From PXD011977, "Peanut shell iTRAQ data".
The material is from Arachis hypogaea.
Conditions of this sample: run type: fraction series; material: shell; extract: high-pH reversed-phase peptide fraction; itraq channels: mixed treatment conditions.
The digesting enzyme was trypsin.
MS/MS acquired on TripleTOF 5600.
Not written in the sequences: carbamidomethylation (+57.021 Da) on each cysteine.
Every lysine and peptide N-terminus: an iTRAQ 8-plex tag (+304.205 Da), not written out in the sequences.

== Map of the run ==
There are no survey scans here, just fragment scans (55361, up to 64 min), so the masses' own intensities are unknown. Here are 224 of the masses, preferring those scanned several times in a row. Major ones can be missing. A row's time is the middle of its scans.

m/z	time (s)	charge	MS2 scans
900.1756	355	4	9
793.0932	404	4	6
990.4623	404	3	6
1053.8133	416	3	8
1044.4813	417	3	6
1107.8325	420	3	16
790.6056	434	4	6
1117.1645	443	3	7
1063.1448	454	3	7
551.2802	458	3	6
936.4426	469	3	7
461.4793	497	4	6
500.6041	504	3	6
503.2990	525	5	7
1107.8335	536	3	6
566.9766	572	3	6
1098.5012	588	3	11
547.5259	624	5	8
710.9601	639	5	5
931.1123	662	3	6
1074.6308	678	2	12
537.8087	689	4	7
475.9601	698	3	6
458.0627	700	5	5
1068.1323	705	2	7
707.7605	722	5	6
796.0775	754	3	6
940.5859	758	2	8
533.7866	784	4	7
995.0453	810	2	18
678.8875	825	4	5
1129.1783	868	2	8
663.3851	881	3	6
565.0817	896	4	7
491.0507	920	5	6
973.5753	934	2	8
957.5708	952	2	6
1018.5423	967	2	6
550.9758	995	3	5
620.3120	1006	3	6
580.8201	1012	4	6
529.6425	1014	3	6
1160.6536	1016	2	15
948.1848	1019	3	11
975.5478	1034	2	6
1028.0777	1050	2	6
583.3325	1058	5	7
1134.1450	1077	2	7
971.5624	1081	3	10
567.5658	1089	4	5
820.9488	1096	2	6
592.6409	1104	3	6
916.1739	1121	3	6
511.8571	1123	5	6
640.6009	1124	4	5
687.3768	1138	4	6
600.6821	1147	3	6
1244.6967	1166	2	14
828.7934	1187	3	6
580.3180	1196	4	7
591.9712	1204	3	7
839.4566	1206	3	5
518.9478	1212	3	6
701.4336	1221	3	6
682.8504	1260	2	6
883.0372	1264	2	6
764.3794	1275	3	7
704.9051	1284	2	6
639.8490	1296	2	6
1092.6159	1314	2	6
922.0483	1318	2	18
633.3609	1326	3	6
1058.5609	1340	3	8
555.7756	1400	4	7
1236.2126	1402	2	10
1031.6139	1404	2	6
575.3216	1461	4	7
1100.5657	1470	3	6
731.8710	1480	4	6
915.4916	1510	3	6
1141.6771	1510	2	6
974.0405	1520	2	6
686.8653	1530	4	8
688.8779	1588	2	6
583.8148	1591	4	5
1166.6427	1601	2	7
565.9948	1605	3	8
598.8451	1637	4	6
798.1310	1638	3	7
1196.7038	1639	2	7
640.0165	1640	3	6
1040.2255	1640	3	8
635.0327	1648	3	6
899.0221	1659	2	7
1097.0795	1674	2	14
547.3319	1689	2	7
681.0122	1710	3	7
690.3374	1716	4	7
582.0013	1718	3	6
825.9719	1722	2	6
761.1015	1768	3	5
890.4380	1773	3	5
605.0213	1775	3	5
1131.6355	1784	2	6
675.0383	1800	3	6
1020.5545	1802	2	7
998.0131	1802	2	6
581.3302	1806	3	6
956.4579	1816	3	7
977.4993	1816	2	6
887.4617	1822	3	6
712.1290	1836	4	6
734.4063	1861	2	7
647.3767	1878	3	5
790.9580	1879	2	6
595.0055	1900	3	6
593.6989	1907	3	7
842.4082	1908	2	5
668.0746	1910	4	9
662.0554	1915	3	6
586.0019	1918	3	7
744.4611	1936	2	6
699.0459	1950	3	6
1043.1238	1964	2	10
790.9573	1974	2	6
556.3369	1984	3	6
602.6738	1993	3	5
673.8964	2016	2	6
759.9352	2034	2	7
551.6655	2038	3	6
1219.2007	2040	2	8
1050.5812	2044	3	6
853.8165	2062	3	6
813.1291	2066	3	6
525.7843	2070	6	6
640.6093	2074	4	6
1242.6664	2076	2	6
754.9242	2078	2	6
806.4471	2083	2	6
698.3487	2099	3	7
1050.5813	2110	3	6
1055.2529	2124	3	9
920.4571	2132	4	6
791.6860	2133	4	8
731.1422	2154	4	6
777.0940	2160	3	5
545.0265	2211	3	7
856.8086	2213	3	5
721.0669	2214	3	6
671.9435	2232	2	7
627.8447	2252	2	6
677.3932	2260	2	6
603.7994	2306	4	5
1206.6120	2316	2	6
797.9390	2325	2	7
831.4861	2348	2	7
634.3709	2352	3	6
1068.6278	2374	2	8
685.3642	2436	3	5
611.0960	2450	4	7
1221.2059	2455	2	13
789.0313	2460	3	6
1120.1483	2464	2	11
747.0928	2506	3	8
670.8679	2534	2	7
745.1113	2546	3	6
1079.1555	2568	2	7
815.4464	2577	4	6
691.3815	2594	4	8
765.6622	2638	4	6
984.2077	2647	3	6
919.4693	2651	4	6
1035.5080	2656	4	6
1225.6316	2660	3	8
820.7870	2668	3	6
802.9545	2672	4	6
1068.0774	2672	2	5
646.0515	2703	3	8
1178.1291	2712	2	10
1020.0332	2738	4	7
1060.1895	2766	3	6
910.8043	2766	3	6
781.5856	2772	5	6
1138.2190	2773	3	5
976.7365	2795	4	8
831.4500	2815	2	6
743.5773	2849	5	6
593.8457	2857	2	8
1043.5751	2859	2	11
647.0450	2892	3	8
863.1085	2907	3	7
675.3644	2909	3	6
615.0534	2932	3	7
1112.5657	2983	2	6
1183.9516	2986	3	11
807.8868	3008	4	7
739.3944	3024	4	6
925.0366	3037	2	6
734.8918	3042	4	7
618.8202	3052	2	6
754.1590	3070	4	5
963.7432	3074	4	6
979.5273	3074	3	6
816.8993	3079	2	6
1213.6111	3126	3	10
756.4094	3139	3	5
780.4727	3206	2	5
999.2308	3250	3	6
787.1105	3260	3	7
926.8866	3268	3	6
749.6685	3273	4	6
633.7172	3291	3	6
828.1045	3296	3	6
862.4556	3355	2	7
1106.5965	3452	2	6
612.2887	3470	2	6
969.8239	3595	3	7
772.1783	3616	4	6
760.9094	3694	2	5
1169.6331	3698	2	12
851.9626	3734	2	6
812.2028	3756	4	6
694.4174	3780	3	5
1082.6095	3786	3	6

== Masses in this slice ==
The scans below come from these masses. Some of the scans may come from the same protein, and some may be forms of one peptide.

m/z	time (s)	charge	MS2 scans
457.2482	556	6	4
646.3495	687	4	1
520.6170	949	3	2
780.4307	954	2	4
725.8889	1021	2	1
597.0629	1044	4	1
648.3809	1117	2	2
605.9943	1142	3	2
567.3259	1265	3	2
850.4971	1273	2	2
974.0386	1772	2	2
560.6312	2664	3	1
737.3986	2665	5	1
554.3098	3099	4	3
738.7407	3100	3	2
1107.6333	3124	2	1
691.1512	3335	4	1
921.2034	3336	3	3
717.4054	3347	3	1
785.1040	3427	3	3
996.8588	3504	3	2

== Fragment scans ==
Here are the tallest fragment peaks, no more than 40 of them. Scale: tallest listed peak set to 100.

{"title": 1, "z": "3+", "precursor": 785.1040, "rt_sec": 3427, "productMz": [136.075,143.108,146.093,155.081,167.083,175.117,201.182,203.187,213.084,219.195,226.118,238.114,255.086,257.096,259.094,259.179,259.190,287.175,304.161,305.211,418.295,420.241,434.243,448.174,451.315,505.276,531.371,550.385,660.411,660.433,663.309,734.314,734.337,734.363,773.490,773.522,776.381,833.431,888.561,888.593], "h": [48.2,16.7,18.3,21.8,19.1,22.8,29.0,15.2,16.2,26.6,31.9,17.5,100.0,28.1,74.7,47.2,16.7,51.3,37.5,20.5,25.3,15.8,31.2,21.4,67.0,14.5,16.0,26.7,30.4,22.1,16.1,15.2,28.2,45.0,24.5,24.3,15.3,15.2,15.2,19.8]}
Fragment matches: 451.315 -> y1; 418.295 -> b1; 531.371 -> b2; 660.433 -> b3; 773.522 -> b4; 305.211 -> tag ion
Top hit: LLEIFLEDEGNPDIK
How sure: medium
Could also be: none close
Protein: 3-hydroxyisobutyryl-CoA hydrolase (Ahy_A09g045894, A0A445BND1), if the peptide is right

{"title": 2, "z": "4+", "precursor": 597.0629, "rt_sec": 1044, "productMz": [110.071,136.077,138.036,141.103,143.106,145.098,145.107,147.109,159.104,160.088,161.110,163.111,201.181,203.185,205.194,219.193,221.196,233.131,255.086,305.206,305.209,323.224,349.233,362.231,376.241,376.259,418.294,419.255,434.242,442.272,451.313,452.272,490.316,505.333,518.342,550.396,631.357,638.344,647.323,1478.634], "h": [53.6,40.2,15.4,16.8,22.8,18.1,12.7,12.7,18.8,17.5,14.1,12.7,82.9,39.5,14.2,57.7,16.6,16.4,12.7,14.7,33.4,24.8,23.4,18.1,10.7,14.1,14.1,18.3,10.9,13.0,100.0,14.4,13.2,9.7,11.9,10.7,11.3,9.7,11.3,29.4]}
Fragment matches: 451.313 -> y1; 550.396 -> y2; 452.272 -> b1; 638.344 -> b3; 1478.634 -> b10; 110.071 -> Imm-H; 136.077 -> Imm-Y; 305.209 -> tag ion
Top hit: FEGCYHGHADPFLVK
How sure: fairly high
Could also be: none close
Protein: glutamate-1-semialdehyde 2,1-aminomutase (Ahy_A03g016588, A0A445E3R9)

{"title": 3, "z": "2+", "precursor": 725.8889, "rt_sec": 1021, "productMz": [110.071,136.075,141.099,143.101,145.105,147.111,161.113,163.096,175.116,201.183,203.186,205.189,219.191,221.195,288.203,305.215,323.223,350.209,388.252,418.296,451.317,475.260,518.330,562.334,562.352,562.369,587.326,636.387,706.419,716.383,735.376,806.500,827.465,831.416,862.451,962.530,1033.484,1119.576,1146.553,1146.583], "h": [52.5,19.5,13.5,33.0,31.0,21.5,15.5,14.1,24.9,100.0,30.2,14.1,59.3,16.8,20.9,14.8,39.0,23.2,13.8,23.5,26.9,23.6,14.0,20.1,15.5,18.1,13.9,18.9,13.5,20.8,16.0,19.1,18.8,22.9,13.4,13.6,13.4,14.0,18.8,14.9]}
Fragment matches: 175.116 -> y1; 288.203 -> y2; 716.383 -> y6; 831.416 -> y7; 1033.484 -> y9; 418.296 -> b1; 735.376 -> b4
Top hit: LSDDEVAELR
How sure: high
Could also be: none close
Protein: NADP-dependent oxidoreductase domain-containing protein (Ahy_A04g021549, A0A445DKU5)

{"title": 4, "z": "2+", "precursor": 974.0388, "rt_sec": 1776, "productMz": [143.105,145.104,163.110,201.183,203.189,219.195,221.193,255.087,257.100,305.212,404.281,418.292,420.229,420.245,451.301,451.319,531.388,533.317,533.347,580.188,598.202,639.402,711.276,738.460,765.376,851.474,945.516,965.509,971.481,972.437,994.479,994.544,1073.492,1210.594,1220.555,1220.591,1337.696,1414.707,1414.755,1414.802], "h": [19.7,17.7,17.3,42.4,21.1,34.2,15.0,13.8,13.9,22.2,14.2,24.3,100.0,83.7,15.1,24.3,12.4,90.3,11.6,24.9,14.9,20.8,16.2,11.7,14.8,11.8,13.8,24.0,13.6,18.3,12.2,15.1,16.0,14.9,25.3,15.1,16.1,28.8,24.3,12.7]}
Fragment matches: 451.319 -> y1; 639.402 -> y3; 738.460 -> y4; 1414.755 -> y9; 420.245 -> b1; 533.317 -> b2; 945.516 -> b5; 965.509 -> p-NH3²⁺; 305.212 -> tag ion
Top hit: DIPWETYVSTK
How sure: high
Could also be: none close
Protein: V-type proton ATPase subunit H (Ahy_B05g079468, A0A444Z9X8)

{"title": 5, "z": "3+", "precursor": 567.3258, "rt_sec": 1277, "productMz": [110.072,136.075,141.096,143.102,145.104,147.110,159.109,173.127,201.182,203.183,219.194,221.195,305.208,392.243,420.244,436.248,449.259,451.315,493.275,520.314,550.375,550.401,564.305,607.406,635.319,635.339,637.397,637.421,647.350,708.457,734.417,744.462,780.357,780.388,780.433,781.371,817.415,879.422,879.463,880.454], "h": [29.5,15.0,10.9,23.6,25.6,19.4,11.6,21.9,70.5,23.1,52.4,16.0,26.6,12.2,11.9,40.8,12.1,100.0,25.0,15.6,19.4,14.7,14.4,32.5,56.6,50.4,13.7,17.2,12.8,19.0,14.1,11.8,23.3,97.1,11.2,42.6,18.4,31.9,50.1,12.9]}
Fragment matches: 451.315 -> y1; 637.421 -> y3; 708.457 -> y4; 436.248 -> b1; 493.275 -> b2; 564.305 -> b3; 780.388 -> b5; 879.463 -> b6; 647.350 -> b4-H2O
Top hit: MGATDVIASVK
How sure: high
Could also be: none close
Protein: Ribosomal RNA-processing protein 42 (Ahy_A10g046931, A0A445B0Y8)

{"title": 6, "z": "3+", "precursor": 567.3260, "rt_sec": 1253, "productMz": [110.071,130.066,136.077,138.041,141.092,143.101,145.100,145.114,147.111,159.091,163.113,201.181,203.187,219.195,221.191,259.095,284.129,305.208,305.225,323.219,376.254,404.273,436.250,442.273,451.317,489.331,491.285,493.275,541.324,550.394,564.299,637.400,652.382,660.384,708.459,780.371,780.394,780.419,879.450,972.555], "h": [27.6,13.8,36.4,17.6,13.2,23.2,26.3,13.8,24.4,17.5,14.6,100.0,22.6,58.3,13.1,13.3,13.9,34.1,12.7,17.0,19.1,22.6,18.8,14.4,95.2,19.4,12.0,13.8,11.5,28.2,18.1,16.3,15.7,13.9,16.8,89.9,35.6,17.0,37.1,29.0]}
The same precursor as scan 5 and at about the same time. Recurring here: that scan's b1, b2, b5, b6, y1 and y4.
Fragment matches: 451.317 -> y1; 550.394 -> y2; 708.459 -> y4; 436.250 -> b1; 493.275 -> b2; 780.394 -> b5; 879.450 -> b6
Top hit: MGATDVIASVK
How sure: high
Could also be: none close
Protein: Ribosomal RNA-processing protein 42 (Ahy_A10g046931, A0A445B0Y8)

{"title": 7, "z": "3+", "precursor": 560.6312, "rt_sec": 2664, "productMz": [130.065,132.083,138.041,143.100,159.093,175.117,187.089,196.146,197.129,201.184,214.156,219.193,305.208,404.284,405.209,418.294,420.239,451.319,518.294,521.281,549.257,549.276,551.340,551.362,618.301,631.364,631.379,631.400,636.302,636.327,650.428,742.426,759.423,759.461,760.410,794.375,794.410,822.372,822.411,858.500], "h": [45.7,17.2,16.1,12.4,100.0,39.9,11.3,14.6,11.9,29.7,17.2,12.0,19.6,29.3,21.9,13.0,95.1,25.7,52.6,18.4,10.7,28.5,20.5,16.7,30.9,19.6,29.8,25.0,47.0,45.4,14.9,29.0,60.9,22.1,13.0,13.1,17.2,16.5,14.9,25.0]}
Fragment matches: 175.117 -> y1; 405.209 -> y3; 518.294 -> y4; 631.379 -> y5; 759.423 -> y6; 858.500 -> y7; 420.239 -> b1; 549.276 -> b2; 636.327 -> b3; 618.301 -> b3-H2O; 521.281 -> a2; 159.093 -> Imm-W
Top hit: DESWVQLLTER
How sure: high
Could also be: none close
Protein: Proteasome activator subunit 4 (Ahy_A01g004510, A0A445EW91)

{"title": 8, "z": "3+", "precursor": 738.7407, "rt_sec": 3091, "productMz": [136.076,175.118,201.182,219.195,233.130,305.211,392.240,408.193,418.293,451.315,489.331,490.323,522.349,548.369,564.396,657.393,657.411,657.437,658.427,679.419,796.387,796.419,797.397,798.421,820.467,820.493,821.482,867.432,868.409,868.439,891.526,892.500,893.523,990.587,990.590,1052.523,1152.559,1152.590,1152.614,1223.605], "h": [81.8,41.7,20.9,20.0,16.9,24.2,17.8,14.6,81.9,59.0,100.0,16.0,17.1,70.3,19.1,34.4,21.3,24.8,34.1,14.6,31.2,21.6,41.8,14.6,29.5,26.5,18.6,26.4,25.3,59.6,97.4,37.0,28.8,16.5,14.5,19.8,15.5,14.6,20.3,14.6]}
Fragment matches: 451.315 -> y1; 564.396 -> y2; 679.419 -> y3; 418.293 -> b1; 1052.523 -> b6; 305.211 -> tag ion
Top hit: IFQDDELASIVDLK
How sure: fairly high
Could also be: none close
Protein: Gamma-interferon-inducible lysosomal thiol reductase (Ahy_A01g004342, A0A445EVT5)

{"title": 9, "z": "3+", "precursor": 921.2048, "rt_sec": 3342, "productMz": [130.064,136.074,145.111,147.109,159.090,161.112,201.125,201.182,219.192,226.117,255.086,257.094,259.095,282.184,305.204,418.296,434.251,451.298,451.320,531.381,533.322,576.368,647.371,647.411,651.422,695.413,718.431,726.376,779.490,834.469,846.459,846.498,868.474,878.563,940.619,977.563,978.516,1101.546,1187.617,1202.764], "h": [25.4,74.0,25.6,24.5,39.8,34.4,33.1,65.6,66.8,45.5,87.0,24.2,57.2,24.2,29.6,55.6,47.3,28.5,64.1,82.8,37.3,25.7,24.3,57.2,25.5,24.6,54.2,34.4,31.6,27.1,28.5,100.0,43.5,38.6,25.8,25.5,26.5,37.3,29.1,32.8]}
Fragment matches: 451.320 -> y1; 651.422 -> y3; 779.490 -> y4; 878.563 -> y5; 1202.764 -> y8; 576.368 -> b3; 647.411 -> b4; 718.431 -> b5; 846.498 -> b6; 1187.617 -> b9-H2O
Top hit: GTLAAQMIDLQLPQVVQSLK
How sure: fairly high
Could also be: none close
Protein: V-type proton ATPase subunit H (Ahy_B05g079468, A0A444Z9X8)

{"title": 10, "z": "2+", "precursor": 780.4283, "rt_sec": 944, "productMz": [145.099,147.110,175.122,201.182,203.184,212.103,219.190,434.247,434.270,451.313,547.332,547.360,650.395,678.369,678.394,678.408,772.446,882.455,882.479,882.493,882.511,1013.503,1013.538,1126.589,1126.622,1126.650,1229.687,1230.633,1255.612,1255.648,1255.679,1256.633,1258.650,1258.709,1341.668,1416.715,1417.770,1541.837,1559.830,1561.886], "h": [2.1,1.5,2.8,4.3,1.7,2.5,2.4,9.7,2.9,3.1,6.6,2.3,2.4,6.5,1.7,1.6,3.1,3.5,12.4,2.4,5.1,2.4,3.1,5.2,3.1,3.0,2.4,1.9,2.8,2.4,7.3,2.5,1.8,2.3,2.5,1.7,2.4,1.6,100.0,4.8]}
Fragment matches: 882.479 -> y9; 1013.503 -> y10; 1126.589 -> y11; 434.247 -> b1; 547.332 -> b2; 678.369 -> b3; 1559.830 -> p
Top hit: ELMPGGVNSPVR
How sure: fairly high
Could also be: none close
Protein: glutamate-1-semialdehyde 2,1-aminomutase (Ahy_A03g016588, A0A445E3R9)

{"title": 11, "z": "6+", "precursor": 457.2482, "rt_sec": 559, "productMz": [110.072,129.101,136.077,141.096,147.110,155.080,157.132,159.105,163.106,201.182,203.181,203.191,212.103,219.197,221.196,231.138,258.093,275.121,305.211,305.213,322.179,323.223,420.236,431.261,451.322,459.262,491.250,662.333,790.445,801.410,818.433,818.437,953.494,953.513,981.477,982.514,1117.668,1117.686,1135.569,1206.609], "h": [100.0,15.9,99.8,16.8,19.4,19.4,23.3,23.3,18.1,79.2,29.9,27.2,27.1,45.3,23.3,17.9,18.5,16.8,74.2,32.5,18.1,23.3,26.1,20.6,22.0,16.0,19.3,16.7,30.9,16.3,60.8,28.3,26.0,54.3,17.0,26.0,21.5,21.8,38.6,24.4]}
Fragment matches: 451.322 -> y1; 818.437 -> b4; 491.250 -> b5²⁺; 1135.569 -> b7; 1206.609 -> b8; 801.410 -> b4-NH3; 790.445 -> a4; 110.072 -> Imm-H; 136.077 -> Imm-Y; 305.211 -> tag ion
Top hit: RDQNYPGAIAIHHPNVAEK
How sure: fairly high
Could also be: none close
Protein: Protease 1 (P15636, Achromobacter lyticus), a common contaminant

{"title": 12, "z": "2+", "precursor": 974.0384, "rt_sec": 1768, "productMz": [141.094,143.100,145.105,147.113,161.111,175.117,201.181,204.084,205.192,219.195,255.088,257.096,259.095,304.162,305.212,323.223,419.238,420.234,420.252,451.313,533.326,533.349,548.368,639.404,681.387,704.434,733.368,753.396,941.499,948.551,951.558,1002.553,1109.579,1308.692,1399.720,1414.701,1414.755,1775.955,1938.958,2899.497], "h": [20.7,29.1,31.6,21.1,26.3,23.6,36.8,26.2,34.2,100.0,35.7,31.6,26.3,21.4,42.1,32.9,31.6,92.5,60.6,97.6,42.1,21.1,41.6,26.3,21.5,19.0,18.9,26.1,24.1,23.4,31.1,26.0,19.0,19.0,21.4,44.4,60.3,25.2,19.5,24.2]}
Same precursor as scan 4 and at about the same time. Recurring here: that scan's b1, b2, y1, y3 and y9.
Fragment matches: 451.313 -> y1; 639.404 -> y3; 1414.755 -> y9; 420.234 -> b1; 533.326 -> b2; 1308.692 -> b8; 305.212 -> tag ion
Top hit: DIPWETYVSTK
How sure: fairly high
Could also be: none close
Protein: V-type proton ATPase subunit H (Ahy_B05g079468, A0A444Z9X8)

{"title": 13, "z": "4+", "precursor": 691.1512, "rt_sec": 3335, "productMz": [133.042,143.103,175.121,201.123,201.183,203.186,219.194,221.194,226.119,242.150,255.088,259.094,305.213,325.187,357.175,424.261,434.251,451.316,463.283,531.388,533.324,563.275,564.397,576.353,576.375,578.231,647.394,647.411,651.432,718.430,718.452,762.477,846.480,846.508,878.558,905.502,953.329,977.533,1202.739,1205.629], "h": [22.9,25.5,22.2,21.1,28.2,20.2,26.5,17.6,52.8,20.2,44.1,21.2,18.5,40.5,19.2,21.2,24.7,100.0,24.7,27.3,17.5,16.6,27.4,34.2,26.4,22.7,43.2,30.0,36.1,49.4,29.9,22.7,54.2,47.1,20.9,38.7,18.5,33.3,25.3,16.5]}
Same neutral mass as scan 9, at another charge and at about the same time. The peaks in common include that scan's b3, b4, b5, b6, y1, y3, y5 and y8.
Fragment matches: 451.316 -> y1; 564.397 -> y2; 651.432 -> y3; 878.558 -> y5; 1202.739 -> y8; 463.283 -> b2; 576.375 -> b3; 647.411 -> b4; 718.430 -> b5; 846.508 -> b6; 977.533 -> b7; 1205.629 -> b9; 762.477 -> y4-NH3; 325.187 -> int PQV; 357.175 -> int DLQ; 305.213 -> tag ion
Top hit: GTLAAQMIDLQLPQVVQSLK
How sure: high
Could also be: none close
Protein: V-type proton ATPase subunit H (Ahy_B05g079468, A0A444Z9X8)

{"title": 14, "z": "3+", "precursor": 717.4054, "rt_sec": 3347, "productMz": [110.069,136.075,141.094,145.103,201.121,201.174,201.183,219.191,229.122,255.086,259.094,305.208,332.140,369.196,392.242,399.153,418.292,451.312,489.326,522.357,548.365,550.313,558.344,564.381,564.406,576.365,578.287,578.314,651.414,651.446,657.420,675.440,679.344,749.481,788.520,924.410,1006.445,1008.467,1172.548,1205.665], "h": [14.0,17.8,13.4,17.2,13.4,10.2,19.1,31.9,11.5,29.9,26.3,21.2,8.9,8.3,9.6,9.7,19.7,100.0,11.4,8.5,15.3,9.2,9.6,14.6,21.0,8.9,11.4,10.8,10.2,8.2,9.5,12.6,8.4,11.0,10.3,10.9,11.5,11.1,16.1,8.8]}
Fragment matches: 451.312 -> y1; 564.406 -> y2; 651.446 -> y3; 578.314 -> y13³⁺; 418.292 -> b1; 489.326 -> b2; 576.365 -> b3; 675.440 -> b4; 788.520 -> b5; 1205.665 -> b9; 558.344 -> b3-H2O; 657.420 -> b4-H2O; 548.365 -> a3
Top hit: LASVLNDGMFFSIK
How sure: high
Could also be: none close
Protein: Pre-mRNA-splicing factor SYF1 (Ahy_A09g046414, A0A445BPQ0)

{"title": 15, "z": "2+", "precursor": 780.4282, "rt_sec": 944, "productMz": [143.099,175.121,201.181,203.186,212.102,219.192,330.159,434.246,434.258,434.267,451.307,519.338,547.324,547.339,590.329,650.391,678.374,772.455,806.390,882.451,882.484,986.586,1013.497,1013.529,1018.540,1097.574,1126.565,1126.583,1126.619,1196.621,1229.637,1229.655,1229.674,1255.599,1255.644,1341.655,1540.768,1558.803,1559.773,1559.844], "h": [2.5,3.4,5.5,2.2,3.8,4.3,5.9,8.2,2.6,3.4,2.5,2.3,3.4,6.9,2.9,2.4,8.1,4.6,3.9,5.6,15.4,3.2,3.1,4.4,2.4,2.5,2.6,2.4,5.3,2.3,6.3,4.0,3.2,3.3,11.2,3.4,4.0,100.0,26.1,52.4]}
The same precursor as scan 10 and at about the same time. The peaks in common include that scan's b1, b2, b3 and y9.
Fragment matches: 175.121 -> y1; 882.484 -> y9; 1013.529 -> y10; 1126.619 -> y11; 434.258 -> b1; 547.339 -> b2; 678.374 -> b3; 519.338 -> a2; 650.391 -> a3
Top hit: ELMPGGVNSPVR
How sure: fairly high
Could also be: none close
Protein: glutamate-1-semialdehyde 2,1-aminomutase (Ahy_A03g016588, A0A445E3R9)

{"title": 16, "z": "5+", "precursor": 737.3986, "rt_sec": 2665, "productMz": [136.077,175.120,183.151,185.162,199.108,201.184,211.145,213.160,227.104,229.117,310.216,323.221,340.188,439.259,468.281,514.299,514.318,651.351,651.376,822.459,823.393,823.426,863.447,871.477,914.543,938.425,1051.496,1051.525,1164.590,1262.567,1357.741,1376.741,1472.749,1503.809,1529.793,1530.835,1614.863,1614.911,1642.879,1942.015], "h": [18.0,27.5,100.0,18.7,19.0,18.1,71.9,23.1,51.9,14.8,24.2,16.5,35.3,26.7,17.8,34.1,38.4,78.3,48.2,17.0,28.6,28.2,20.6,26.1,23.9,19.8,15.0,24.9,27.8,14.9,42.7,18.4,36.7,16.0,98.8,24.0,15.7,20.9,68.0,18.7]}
Fragment matches: 175.120 -> y1; 514.299 -> y4; 651.351 -> y5; 823.393 -> y7; 938.425 -> y8; 1051.525 -> y9; 1164.590 -> y10; 468.281 -> b1; 340.188 -> int PIE; 136.077 -> Imm-Y
Top hit: YAAISQDN[Deamidated]GLVPIVEPKILLDGDHPIER with an M+1 precursor
How sure: medium
Could also be: YAAISQ[Deamidated]DN[Deamidated]GLVPIVEPKILLDGDHPIER (very low)
Deamidation and a 13C precursor both add about 1 Da.
Protein: fructose-bisphosphate aldolase (Ahy_B07g088142, A0A444YDS8), if the peptide is right

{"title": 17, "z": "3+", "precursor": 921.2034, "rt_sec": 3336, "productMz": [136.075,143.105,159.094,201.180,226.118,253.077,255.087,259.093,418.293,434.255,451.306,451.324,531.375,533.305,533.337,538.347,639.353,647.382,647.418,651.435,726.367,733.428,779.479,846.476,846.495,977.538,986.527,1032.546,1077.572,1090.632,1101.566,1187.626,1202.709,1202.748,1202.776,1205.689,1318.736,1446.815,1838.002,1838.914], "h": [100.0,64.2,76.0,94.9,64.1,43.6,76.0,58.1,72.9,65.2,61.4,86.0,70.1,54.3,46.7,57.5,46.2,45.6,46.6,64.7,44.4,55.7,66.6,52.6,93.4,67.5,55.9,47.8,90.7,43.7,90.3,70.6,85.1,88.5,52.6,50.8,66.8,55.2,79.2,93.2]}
The same precursor as scan 9 and at about the same time. Shared peaks include that scan's b6, y1, y3, y4 and y8.
Fragment matches: 451.324 -> y1; 651.435 -> y3; 779.479 -> y4; 1202.748 -> y8; 846.495 -> b6; 977.538 -> b7; 1090.632 -> b8; 1318.736 -> b10; 1446.815 -> b11; 1187.626 -> b9-H2O
Top hit: GTLAAQMIDLQLPQVVQSLK
How sure: fairly high
Could also be: none close
Protein: V-type proton ATPase subunit H (Ahy_B05g079468, A0A444Z9X8)

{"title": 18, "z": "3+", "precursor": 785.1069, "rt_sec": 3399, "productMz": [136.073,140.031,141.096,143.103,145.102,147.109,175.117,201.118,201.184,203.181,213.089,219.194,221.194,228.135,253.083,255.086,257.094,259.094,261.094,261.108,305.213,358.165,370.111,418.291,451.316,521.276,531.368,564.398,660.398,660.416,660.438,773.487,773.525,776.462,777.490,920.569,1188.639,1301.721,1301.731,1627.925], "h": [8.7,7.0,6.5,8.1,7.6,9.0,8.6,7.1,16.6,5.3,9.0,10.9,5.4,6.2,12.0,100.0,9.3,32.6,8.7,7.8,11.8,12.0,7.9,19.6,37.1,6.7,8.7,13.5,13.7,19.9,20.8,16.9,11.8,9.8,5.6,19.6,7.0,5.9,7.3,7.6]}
Fragment matches: 451.316 -> y1; 564.398 -> y2; 776.462 -> y4; 418.291 -> b1; 531.368 -> b2; 660.416 -> b3; 773.487 -> b4; 920.569 -> b5; 305.213 -> tag ion
Top hit: LLEIFLEDEGNPDIK
How sure: fairly high
Could also be: none close
Protein: 3-hydroxyisobutyryl-CoA hydrolase (Ahy_A09g045894, A0A445BND1)

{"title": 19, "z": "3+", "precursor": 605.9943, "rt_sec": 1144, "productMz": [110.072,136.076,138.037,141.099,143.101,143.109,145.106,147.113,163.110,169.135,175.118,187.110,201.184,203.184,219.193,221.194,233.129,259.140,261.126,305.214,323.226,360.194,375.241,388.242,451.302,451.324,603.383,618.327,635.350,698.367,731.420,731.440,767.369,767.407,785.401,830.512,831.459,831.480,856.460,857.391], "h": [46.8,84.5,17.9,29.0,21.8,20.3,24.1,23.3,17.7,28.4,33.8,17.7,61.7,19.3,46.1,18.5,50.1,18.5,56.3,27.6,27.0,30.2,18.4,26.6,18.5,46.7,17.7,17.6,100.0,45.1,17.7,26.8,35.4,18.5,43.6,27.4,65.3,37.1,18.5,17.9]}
Fragment matches: 175.118 -> y1; 375.241 -> y3; 635.350 -> y5; 831.480 -> y7; 698.367 -> b3; 785.401 -> b4; 259.140 -> y2-NH3; 618.327 -> y5-NH3; 360.194 -> int VPY; 136.076 -> Imm-Y; 305.214 -> tag ion
Top hit: TYESVTPVPYVTR
How sure: medium
Could also be: none close
Protein: SAM domain-containing protein (Ahy_A05g025447, A0A445D8Q7), if the peptide is right

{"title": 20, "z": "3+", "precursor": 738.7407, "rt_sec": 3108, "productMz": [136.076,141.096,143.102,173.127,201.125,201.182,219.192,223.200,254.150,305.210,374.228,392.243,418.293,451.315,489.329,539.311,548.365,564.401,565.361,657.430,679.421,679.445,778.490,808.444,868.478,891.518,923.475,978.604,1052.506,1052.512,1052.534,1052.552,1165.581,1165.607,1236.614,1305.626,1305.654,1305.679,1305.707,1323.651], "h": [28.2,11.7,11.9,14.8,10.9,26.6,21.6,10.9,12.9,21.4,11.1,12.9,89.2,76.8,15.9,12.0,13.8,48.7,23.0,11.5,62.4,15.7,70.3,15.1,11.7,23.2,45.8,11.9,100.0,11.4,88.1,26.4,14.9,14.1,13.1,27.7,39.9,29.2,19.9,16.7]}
Same precursor as scan 8 and at about the same time. Shared peaks include scan 8's b1, b6, y1, y2 and y3.
Fragment matches: 451.315 -> y1; 564.401 -> y2; 679.421 -> y3; 778.490 -> y4; 978.604 -> y6; 418.293 -> b1; 565.361 -> b2; 808.444 -> b4; 923.475 -> b5; 1052.512 -> b6; 1165.607 -> b7; 1236.614 -> b8; 1323.651 -> b9; 1305.654 -> b9-H2O; 305.210 -> tag ion
Top hit: IFQDDELASIVDLK
How sure: high
Could also be: none close
Protein: Gamma-interferon-inducible lysosomal thiol reductase (Ahy_A01g004342, A0A445EVT5)

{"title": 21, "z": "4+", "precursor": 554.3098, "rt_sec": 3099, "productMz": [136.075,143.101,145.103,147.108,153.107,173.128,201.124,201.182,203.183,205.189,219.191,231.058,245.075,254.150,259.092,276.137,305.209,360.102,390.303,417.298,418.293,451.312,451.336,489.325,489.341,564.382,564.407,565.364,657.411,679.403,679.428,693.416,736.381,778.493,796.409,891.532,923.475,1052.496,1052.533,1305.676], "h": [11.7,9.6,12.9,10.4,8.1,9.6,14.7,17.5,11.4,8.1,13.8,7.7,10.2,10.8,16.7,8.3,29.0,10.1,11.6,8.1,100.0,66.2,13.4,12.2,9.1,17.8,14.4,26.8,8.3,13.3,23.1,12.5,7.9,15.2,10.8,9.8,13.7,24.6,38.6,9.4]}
Same neutral mass as scan 8, in a different charge state and at about the same time. Recurring here: that scan's b1, b6, y1, y2 and y3.
Fragment matches: 451.312 -> y1; 564.407 -> y2; 679.428 -> y3; 778.493 -> y4; 418.293 -> b1; 565.364 -> b2; 693.416 -> b3; 923.475 -> b5; 1052.533 -> b6; 1305.676 -> b9-H2O; 390.303 -> a1; 173.128 -> int SI-CO; 201.124 -> int SI; 245.075 -> int DE; 360.102 -> int DDE; 305.209 -> tag ion
Top hit: IFQDDELASIVDLK
How sure: high
Could also be: none close
Protein: Gamma-interferon-inducible lysosomal thiol reductase (Ahy_A01g004342, A0A445EVT5)

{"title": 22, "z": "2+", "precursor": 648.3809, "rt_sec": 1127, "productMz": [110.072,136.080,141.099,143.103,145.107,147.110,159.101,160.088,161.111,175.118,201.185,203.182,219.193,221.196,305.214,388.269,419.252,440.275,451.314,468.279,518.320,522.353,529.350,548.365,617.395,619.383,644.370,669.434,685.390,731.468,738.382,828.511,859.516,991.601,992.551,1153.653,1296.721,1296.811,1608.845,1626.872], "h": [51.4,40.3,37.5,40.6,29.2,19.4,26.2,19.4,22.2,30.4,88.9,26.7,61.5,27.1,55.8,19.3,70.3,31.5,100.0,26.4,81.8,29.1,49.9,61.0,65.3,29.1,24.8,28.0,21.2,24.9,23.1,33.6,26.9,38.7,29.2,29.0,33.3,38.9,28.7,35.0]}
Fragment matches: 175.118 -> y1; 529.350 -> y5; 644.370 -> y6; 468.279 -> b1; 440.275 -> a1; 305.214 -> tag ion
Top hit: YAIDAAIVR
How sure: medium
Could also be: none close
Protein: Cullin-1 (Ahy_A05g022378, A0A445D0L5), if the peptide is right

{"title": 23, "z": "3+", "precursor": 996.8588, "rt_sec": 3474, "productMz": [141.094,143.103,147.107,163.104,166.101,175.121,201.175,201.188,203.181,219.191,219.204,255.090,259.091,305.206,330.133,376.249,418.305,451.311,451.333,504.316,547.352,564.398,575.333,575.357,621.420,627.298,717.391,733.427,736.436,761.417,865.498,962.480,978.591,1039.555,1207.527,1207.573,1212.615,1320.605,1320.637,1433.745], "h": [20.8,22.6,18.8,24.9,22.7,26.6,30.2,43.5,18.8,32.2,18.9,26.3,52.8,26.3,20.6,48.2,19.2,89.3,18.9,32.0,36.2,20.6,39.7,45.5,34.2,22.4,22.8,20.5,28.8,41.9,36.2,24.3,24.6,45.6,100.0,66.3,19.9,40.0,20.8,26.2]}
Fragment matches: 451.311 -> y1; 564.398 -> y2; 621.420 -> y3; 736.436 -> y4; 865.498 -> y5; 978.591 -> y6; 376.249 -> b1; 504.316 -> b2; 575.357 -> b3; 761.417 -> b4; 1207.573 -> b8; 1320.637 -> b9; 1433.745 -> b10; 547.352 -> a3; 733.427 -> a4
Top hit: AQAWSDEDLLEGLNYLEDGLK with an M+1 precursor
How sure: fairly high
Could also be: AQAWSDEDLLEGLN[Deamidated]YLEDGLK (very low)
Deamidation and a 13C precursor both add about 1 Da.
Protein: V-type proton ATPase subunit H (Ahy_B05g079468, A0A444Z9X8)

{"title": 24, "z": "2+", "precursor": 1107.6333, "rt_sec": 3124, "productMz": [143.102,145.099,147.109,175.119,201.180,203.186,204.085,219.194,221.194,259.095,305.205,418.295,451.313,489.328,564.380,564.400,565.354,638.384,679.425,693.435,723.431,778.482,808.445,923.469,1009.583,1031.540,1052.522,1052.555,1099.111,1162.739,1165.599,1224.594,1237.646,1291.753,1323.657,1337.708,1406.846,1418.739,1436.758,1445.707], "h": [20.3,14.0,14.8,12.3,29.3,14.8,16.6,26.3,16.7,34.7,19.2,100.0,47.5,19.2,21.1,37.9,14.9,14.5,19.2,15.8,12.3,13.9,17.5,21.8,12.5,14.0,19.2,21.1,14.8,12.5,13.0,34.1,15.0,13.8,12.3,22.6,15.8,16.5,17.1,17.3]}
The same neutral mass as scan 21, in a different charge state and at about the same time. Shared peaks include that scan's b1, b2, b5, b6, y1, y2, y3 and y4.
Fragment matches: 451.313 -> y1; 564.400 -> y2; 679.425 -> y3; 778.482 -> y4; 1162.739 -> y8; 1291.753 -> y9; 418.295 -> b1; 565.354 -> b2; 693.435 -> b3; 808.445 -> b4; 923.469 -> b5; 1052.522 -> b6; 1165.599 -> b7; 1323.657 -> b9; 1436.758 -> b10; 1418.739 -> b10-H2O; 1099.111 -> p-NH3²⁺
Top hit: IFQDDELASIVDLK
How sure: high
Could also be: none close
Protein: Gamma-interferon-inducible lysosomal thiol reductase (Ahy_A01g004342, A0A445EVT5)

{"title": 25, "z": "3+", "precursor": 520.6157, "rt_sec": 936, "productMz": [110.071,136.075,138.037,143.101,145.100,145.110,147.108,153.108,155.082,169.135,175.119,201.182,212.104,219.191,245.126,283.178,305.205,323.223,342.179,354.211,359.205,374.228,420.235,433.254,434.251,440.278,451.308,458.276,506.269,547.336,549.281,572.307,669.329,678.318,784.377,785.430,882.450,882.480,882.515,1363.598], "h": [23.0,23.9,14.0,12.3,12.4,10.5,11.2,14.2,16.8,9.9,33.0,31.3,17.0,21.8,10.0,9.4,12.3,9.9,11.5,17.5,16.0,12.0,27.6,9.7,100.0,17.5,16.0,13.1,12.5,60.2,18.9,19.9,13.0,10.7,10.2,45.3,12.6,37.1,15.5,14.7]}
The same neutral mass as scan 15, at another charge and at about the same time. The peaks in common include that scan's b1, b2, y1 and y9.
Fragment matches: 175.119 -> y1; 458.276 -> y4; 572.307 -> y5; 785.430 -> y8; 882.480 -> y9; 434.251 -> b1; 547.336 -> b2; 354.211 -> y3-NH3; 155.082 -> int PG; 212.104 -> int PGG
Top hit: ELMPGGVNSPVR
How sure: high
Could also be: none close
Protein: glutamate-1-semialdehyde 2,1-aminomutase (Ahy_A03g016588, A0A445E3R9)

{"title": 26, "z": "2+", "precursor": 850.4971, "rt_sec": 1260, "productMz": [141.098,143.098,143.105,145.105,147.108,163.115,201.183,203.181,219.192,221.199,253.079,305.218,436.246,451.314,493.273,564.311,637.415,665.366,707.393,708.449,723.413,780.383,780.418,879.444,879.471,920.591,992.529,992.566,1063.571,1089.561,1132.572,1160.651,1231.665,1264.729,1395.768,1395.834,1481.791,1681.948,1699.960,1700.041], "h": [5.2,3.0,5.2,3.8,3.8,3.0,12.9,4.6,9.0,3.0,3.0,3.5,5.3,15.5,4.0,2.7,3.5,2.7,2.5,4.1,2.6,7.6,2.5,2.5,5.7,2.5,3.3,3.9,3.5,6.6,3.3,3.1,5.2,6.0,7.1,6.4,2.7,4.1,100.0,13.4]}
Same neutral mass as scan 6, in a different charge state and at about the same time. Shared peaks include that scan's b1, b2, b5, b6, y1 and y4.
Fragment matches: 451.314 -> y1; 637.415 -> y3; 708.449 -> y4; 920.591 -> y6; 1264.729 -> y10; 436.246 -> b1; 493.273 -> b2; 564.311 -> b3; 665.366 -> b4; 780.383 -> b5; 879.444 -> b6; 992.529 -> b7; 1063.571 -> b8; 1132.572 -> b9-H2O; 1231.665 -> b10-H2O
Top hit: MGATDVIASVK
How sure: high
Could also be: none close
Protein: Ribosomal RNA-processing protein 42 (Ahy_A10g046931, A0A445B0Y8)

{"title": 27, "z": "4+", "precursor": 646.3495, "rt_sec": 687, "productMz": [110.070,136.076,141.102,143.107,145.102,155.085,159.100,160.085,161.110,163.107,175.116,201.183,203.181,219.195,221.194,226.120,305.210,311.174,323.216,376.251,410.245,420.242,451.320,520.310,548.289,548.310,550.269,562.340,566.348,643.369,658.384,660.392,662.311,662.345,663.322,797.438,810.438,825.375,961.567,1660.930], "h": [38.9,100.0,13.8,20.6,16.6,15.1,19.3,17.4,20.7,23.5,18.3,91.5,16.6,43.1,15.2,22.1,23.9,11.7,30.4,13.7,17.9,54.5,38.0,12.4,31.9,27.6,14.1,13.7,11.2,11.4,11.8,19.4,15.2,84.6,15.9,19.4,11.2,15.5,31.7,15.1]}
Fragment matches: 451.320 -> y1; 961.567 -> y6; 420.242 -> b1; 662.345 -> b3; 520.310 -> a2; 226.120 -> int PGA; 311.174 -> int PNV; 110.070 -> Imm-H; 136.076 -> Imm-Y
Top hit: DQNYPGAIAIHHPNVAEK
How sure: fairly high
Could also be: none close
Protein: Protease 1 (P15636, Achromobacter lyticus), a common contaminant

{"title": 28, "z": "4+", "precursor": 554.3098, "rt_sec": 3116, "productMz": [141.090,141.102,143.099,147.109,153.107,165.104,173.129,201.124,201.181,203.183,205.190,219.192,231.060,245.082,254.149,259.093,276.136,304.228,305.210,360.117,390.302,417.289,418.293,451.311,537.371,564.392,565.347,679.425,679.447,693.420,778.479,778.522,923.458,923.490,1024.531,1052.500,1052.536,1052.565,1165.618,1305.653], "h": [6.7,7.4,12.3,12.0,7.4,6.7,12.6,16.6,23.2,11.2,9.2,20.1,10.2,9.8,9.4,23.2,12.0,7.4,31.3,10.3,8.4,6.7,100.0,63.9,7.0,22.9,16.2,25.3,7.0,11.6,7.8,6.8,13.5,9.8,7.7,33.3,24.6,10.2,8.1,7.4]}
The same precursor as scan 21 and at about the same time. Shared peaks include that scan's b1, b3, b5, b6, y1, y3 and y4.
Fragment matches: 451.311 -> y1; 564.392 -> y2; 679.425 -> y3; 778.479 -> y4; 418.293 -> b1; 693.420 -> b3; 923.490 -> b5; 1052.536 -> b6; 1165.618 -> b7; 1305.653 -> b9-H2O; 390.302 -> a1; 537.371 -> a2; 173.129 -> int SI-CO; 201.124 -> int SI; 231.060 -> int DD; 305.210 -> tag ion
Top hit: IFQDDELASIVDLK
How sure: high
Could also be: none close
Protein: Gamma-interferon-inducible lysosomal thiol reductase (Ahy_A01g004342, A0A445EVT5)

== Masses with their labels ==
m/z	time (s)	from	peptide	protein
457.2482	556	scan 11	RDQNYPGAIAIHHPNVAEK	Protease 1 (P15636) of Achromobacter lyticus, a contaminant
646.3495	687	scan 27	DQNYPGAIAIHHPNVAEK	Protease 1 (P15636) of Achromobacter lyticus, a contaminant
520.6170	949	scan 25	ELMPGGVNSPVR	glutamate-1-semialdehyde 2,1-aminomutase (A0A445E3R9)
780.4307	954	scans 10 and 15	ELMPGGVNSPVR	glutamate-1-semialdehyde 2,1-aminomutase (A0A445E3R9)
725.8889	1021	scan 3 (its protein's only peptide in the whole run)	LSDDEVAELR	NADP-dependent oxidoreductase domain-containing protein (A0A445DKU5) (rests on one peptide)
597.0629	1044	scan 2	FEGCYHGHADPFLVK	glutamate-1-semialdehyde 2,1-aminomutase (A0A445E3R9)
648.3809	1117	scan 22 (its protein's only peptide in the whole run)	YAIDAAIVR (uncertain)	Cullin-1 (A0A445D0L5), if the peptide is right (rests on one peptide)
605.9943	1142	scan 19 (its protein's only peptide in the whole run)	TYESVTPVPYVTR (uncertain)	SAM domain-containing protein (A0A445D8Q7), if the peptide is right (rests on one peptide)
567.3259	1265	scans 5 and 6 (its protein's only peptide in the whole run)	MGATDVIASVK	Ribosomal RNA-processing protein 42 (A0A445B0Y8) (rests on one peptide)
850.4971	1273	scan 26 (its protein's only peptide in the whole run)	MGATDVIASVK	Ribosomal RNA-processing protein 42 (A0A445B0Y8) (rests on one peptide)
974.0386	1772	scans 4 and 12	DIPWETYVSTK	V-type proton ATPase subunit H (A0A444Z9X8)
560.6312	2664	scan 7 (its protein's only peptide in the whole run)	DESWVQLLTER	Proteasome activator subunit 4 (A0A445EW91) (rests on one peptide)
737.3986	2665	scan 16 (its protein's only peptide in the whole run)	YAAISQDN[Deamidated]GLVPIVEPKILLDGDHPIER with an M+1 precursor (uncertain)	fructose-bisphosphate aldolase (A0A444YDS8), if the peptide is right (rests on one peptide)
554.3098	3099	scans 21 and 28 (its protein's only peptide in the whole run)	IFQDDELASIVDLK	Gamma-interferon-inducible lysosomal thiol reductase (A0A445EVT5) (rests on one peptide)
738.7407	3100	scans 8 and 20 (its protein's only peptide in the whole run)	IFQDDELASIVDLK	Gamma-interferon-inducible lysosomal thiol reductase (A0A445EVT5) (rests on one peptide)
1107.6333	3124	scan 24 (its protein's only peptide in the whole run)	IFQDDELASIVDLK	Gamma-interferon-inducible lysosomal thiol reductase (A0A445EVT5) (rests on one peptide)
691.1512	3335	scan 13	GTLAAQMIDLQLPQVVQSLK	V-type proton ATPase subunit H (A0A444Z9X8)
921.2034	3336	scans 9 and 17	GTLAAQMIDLQLPQVVQSLK	V-type proton ATPase subunit H (A0A444Z9X8)
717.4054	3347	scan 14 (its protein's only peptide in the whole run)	LASVLNDGMFFSIK	Pre-mRNA-splicing factor SYF1 (A0A445BPQ0) (rests on one peptide)
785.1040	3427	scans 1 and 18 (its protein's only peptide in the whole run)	LLEIFLEDEGNPDIK	3-hydroxyisobutyryl-CoA hydrolase (A0A445BND1) (rests on one peptide)
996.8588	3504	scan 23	AQAWSDEDLLEGLNYLEDGLK with an M+1 precursor	V-type proton ATPase subunit H (A0A444Z9X8)

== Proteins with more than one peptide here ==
- Scans 2, 10, 15 and 25: 2 peptides of glutamate-1-semialdehyde 2,1-aminomutase (Ahy_A03g016588, A0A445E3R9). These scans cover residues 56-67 and 181-195 of its 468 residues.
- Scans 4, 9, 12, 13, 17 and 23: 3 peptides of V-type proton ATPase subunit H (Ahy_B05g079468, A0A444Z9X8). These scans cover residues 15-25 and 315-355 of its 483 residues.
- Scans 11 and 27: 2 peptides of Protease 1 (P15636, Achromobacter lyticus), a common contaminant. These scans cover residues 342-360 of its 653 residues.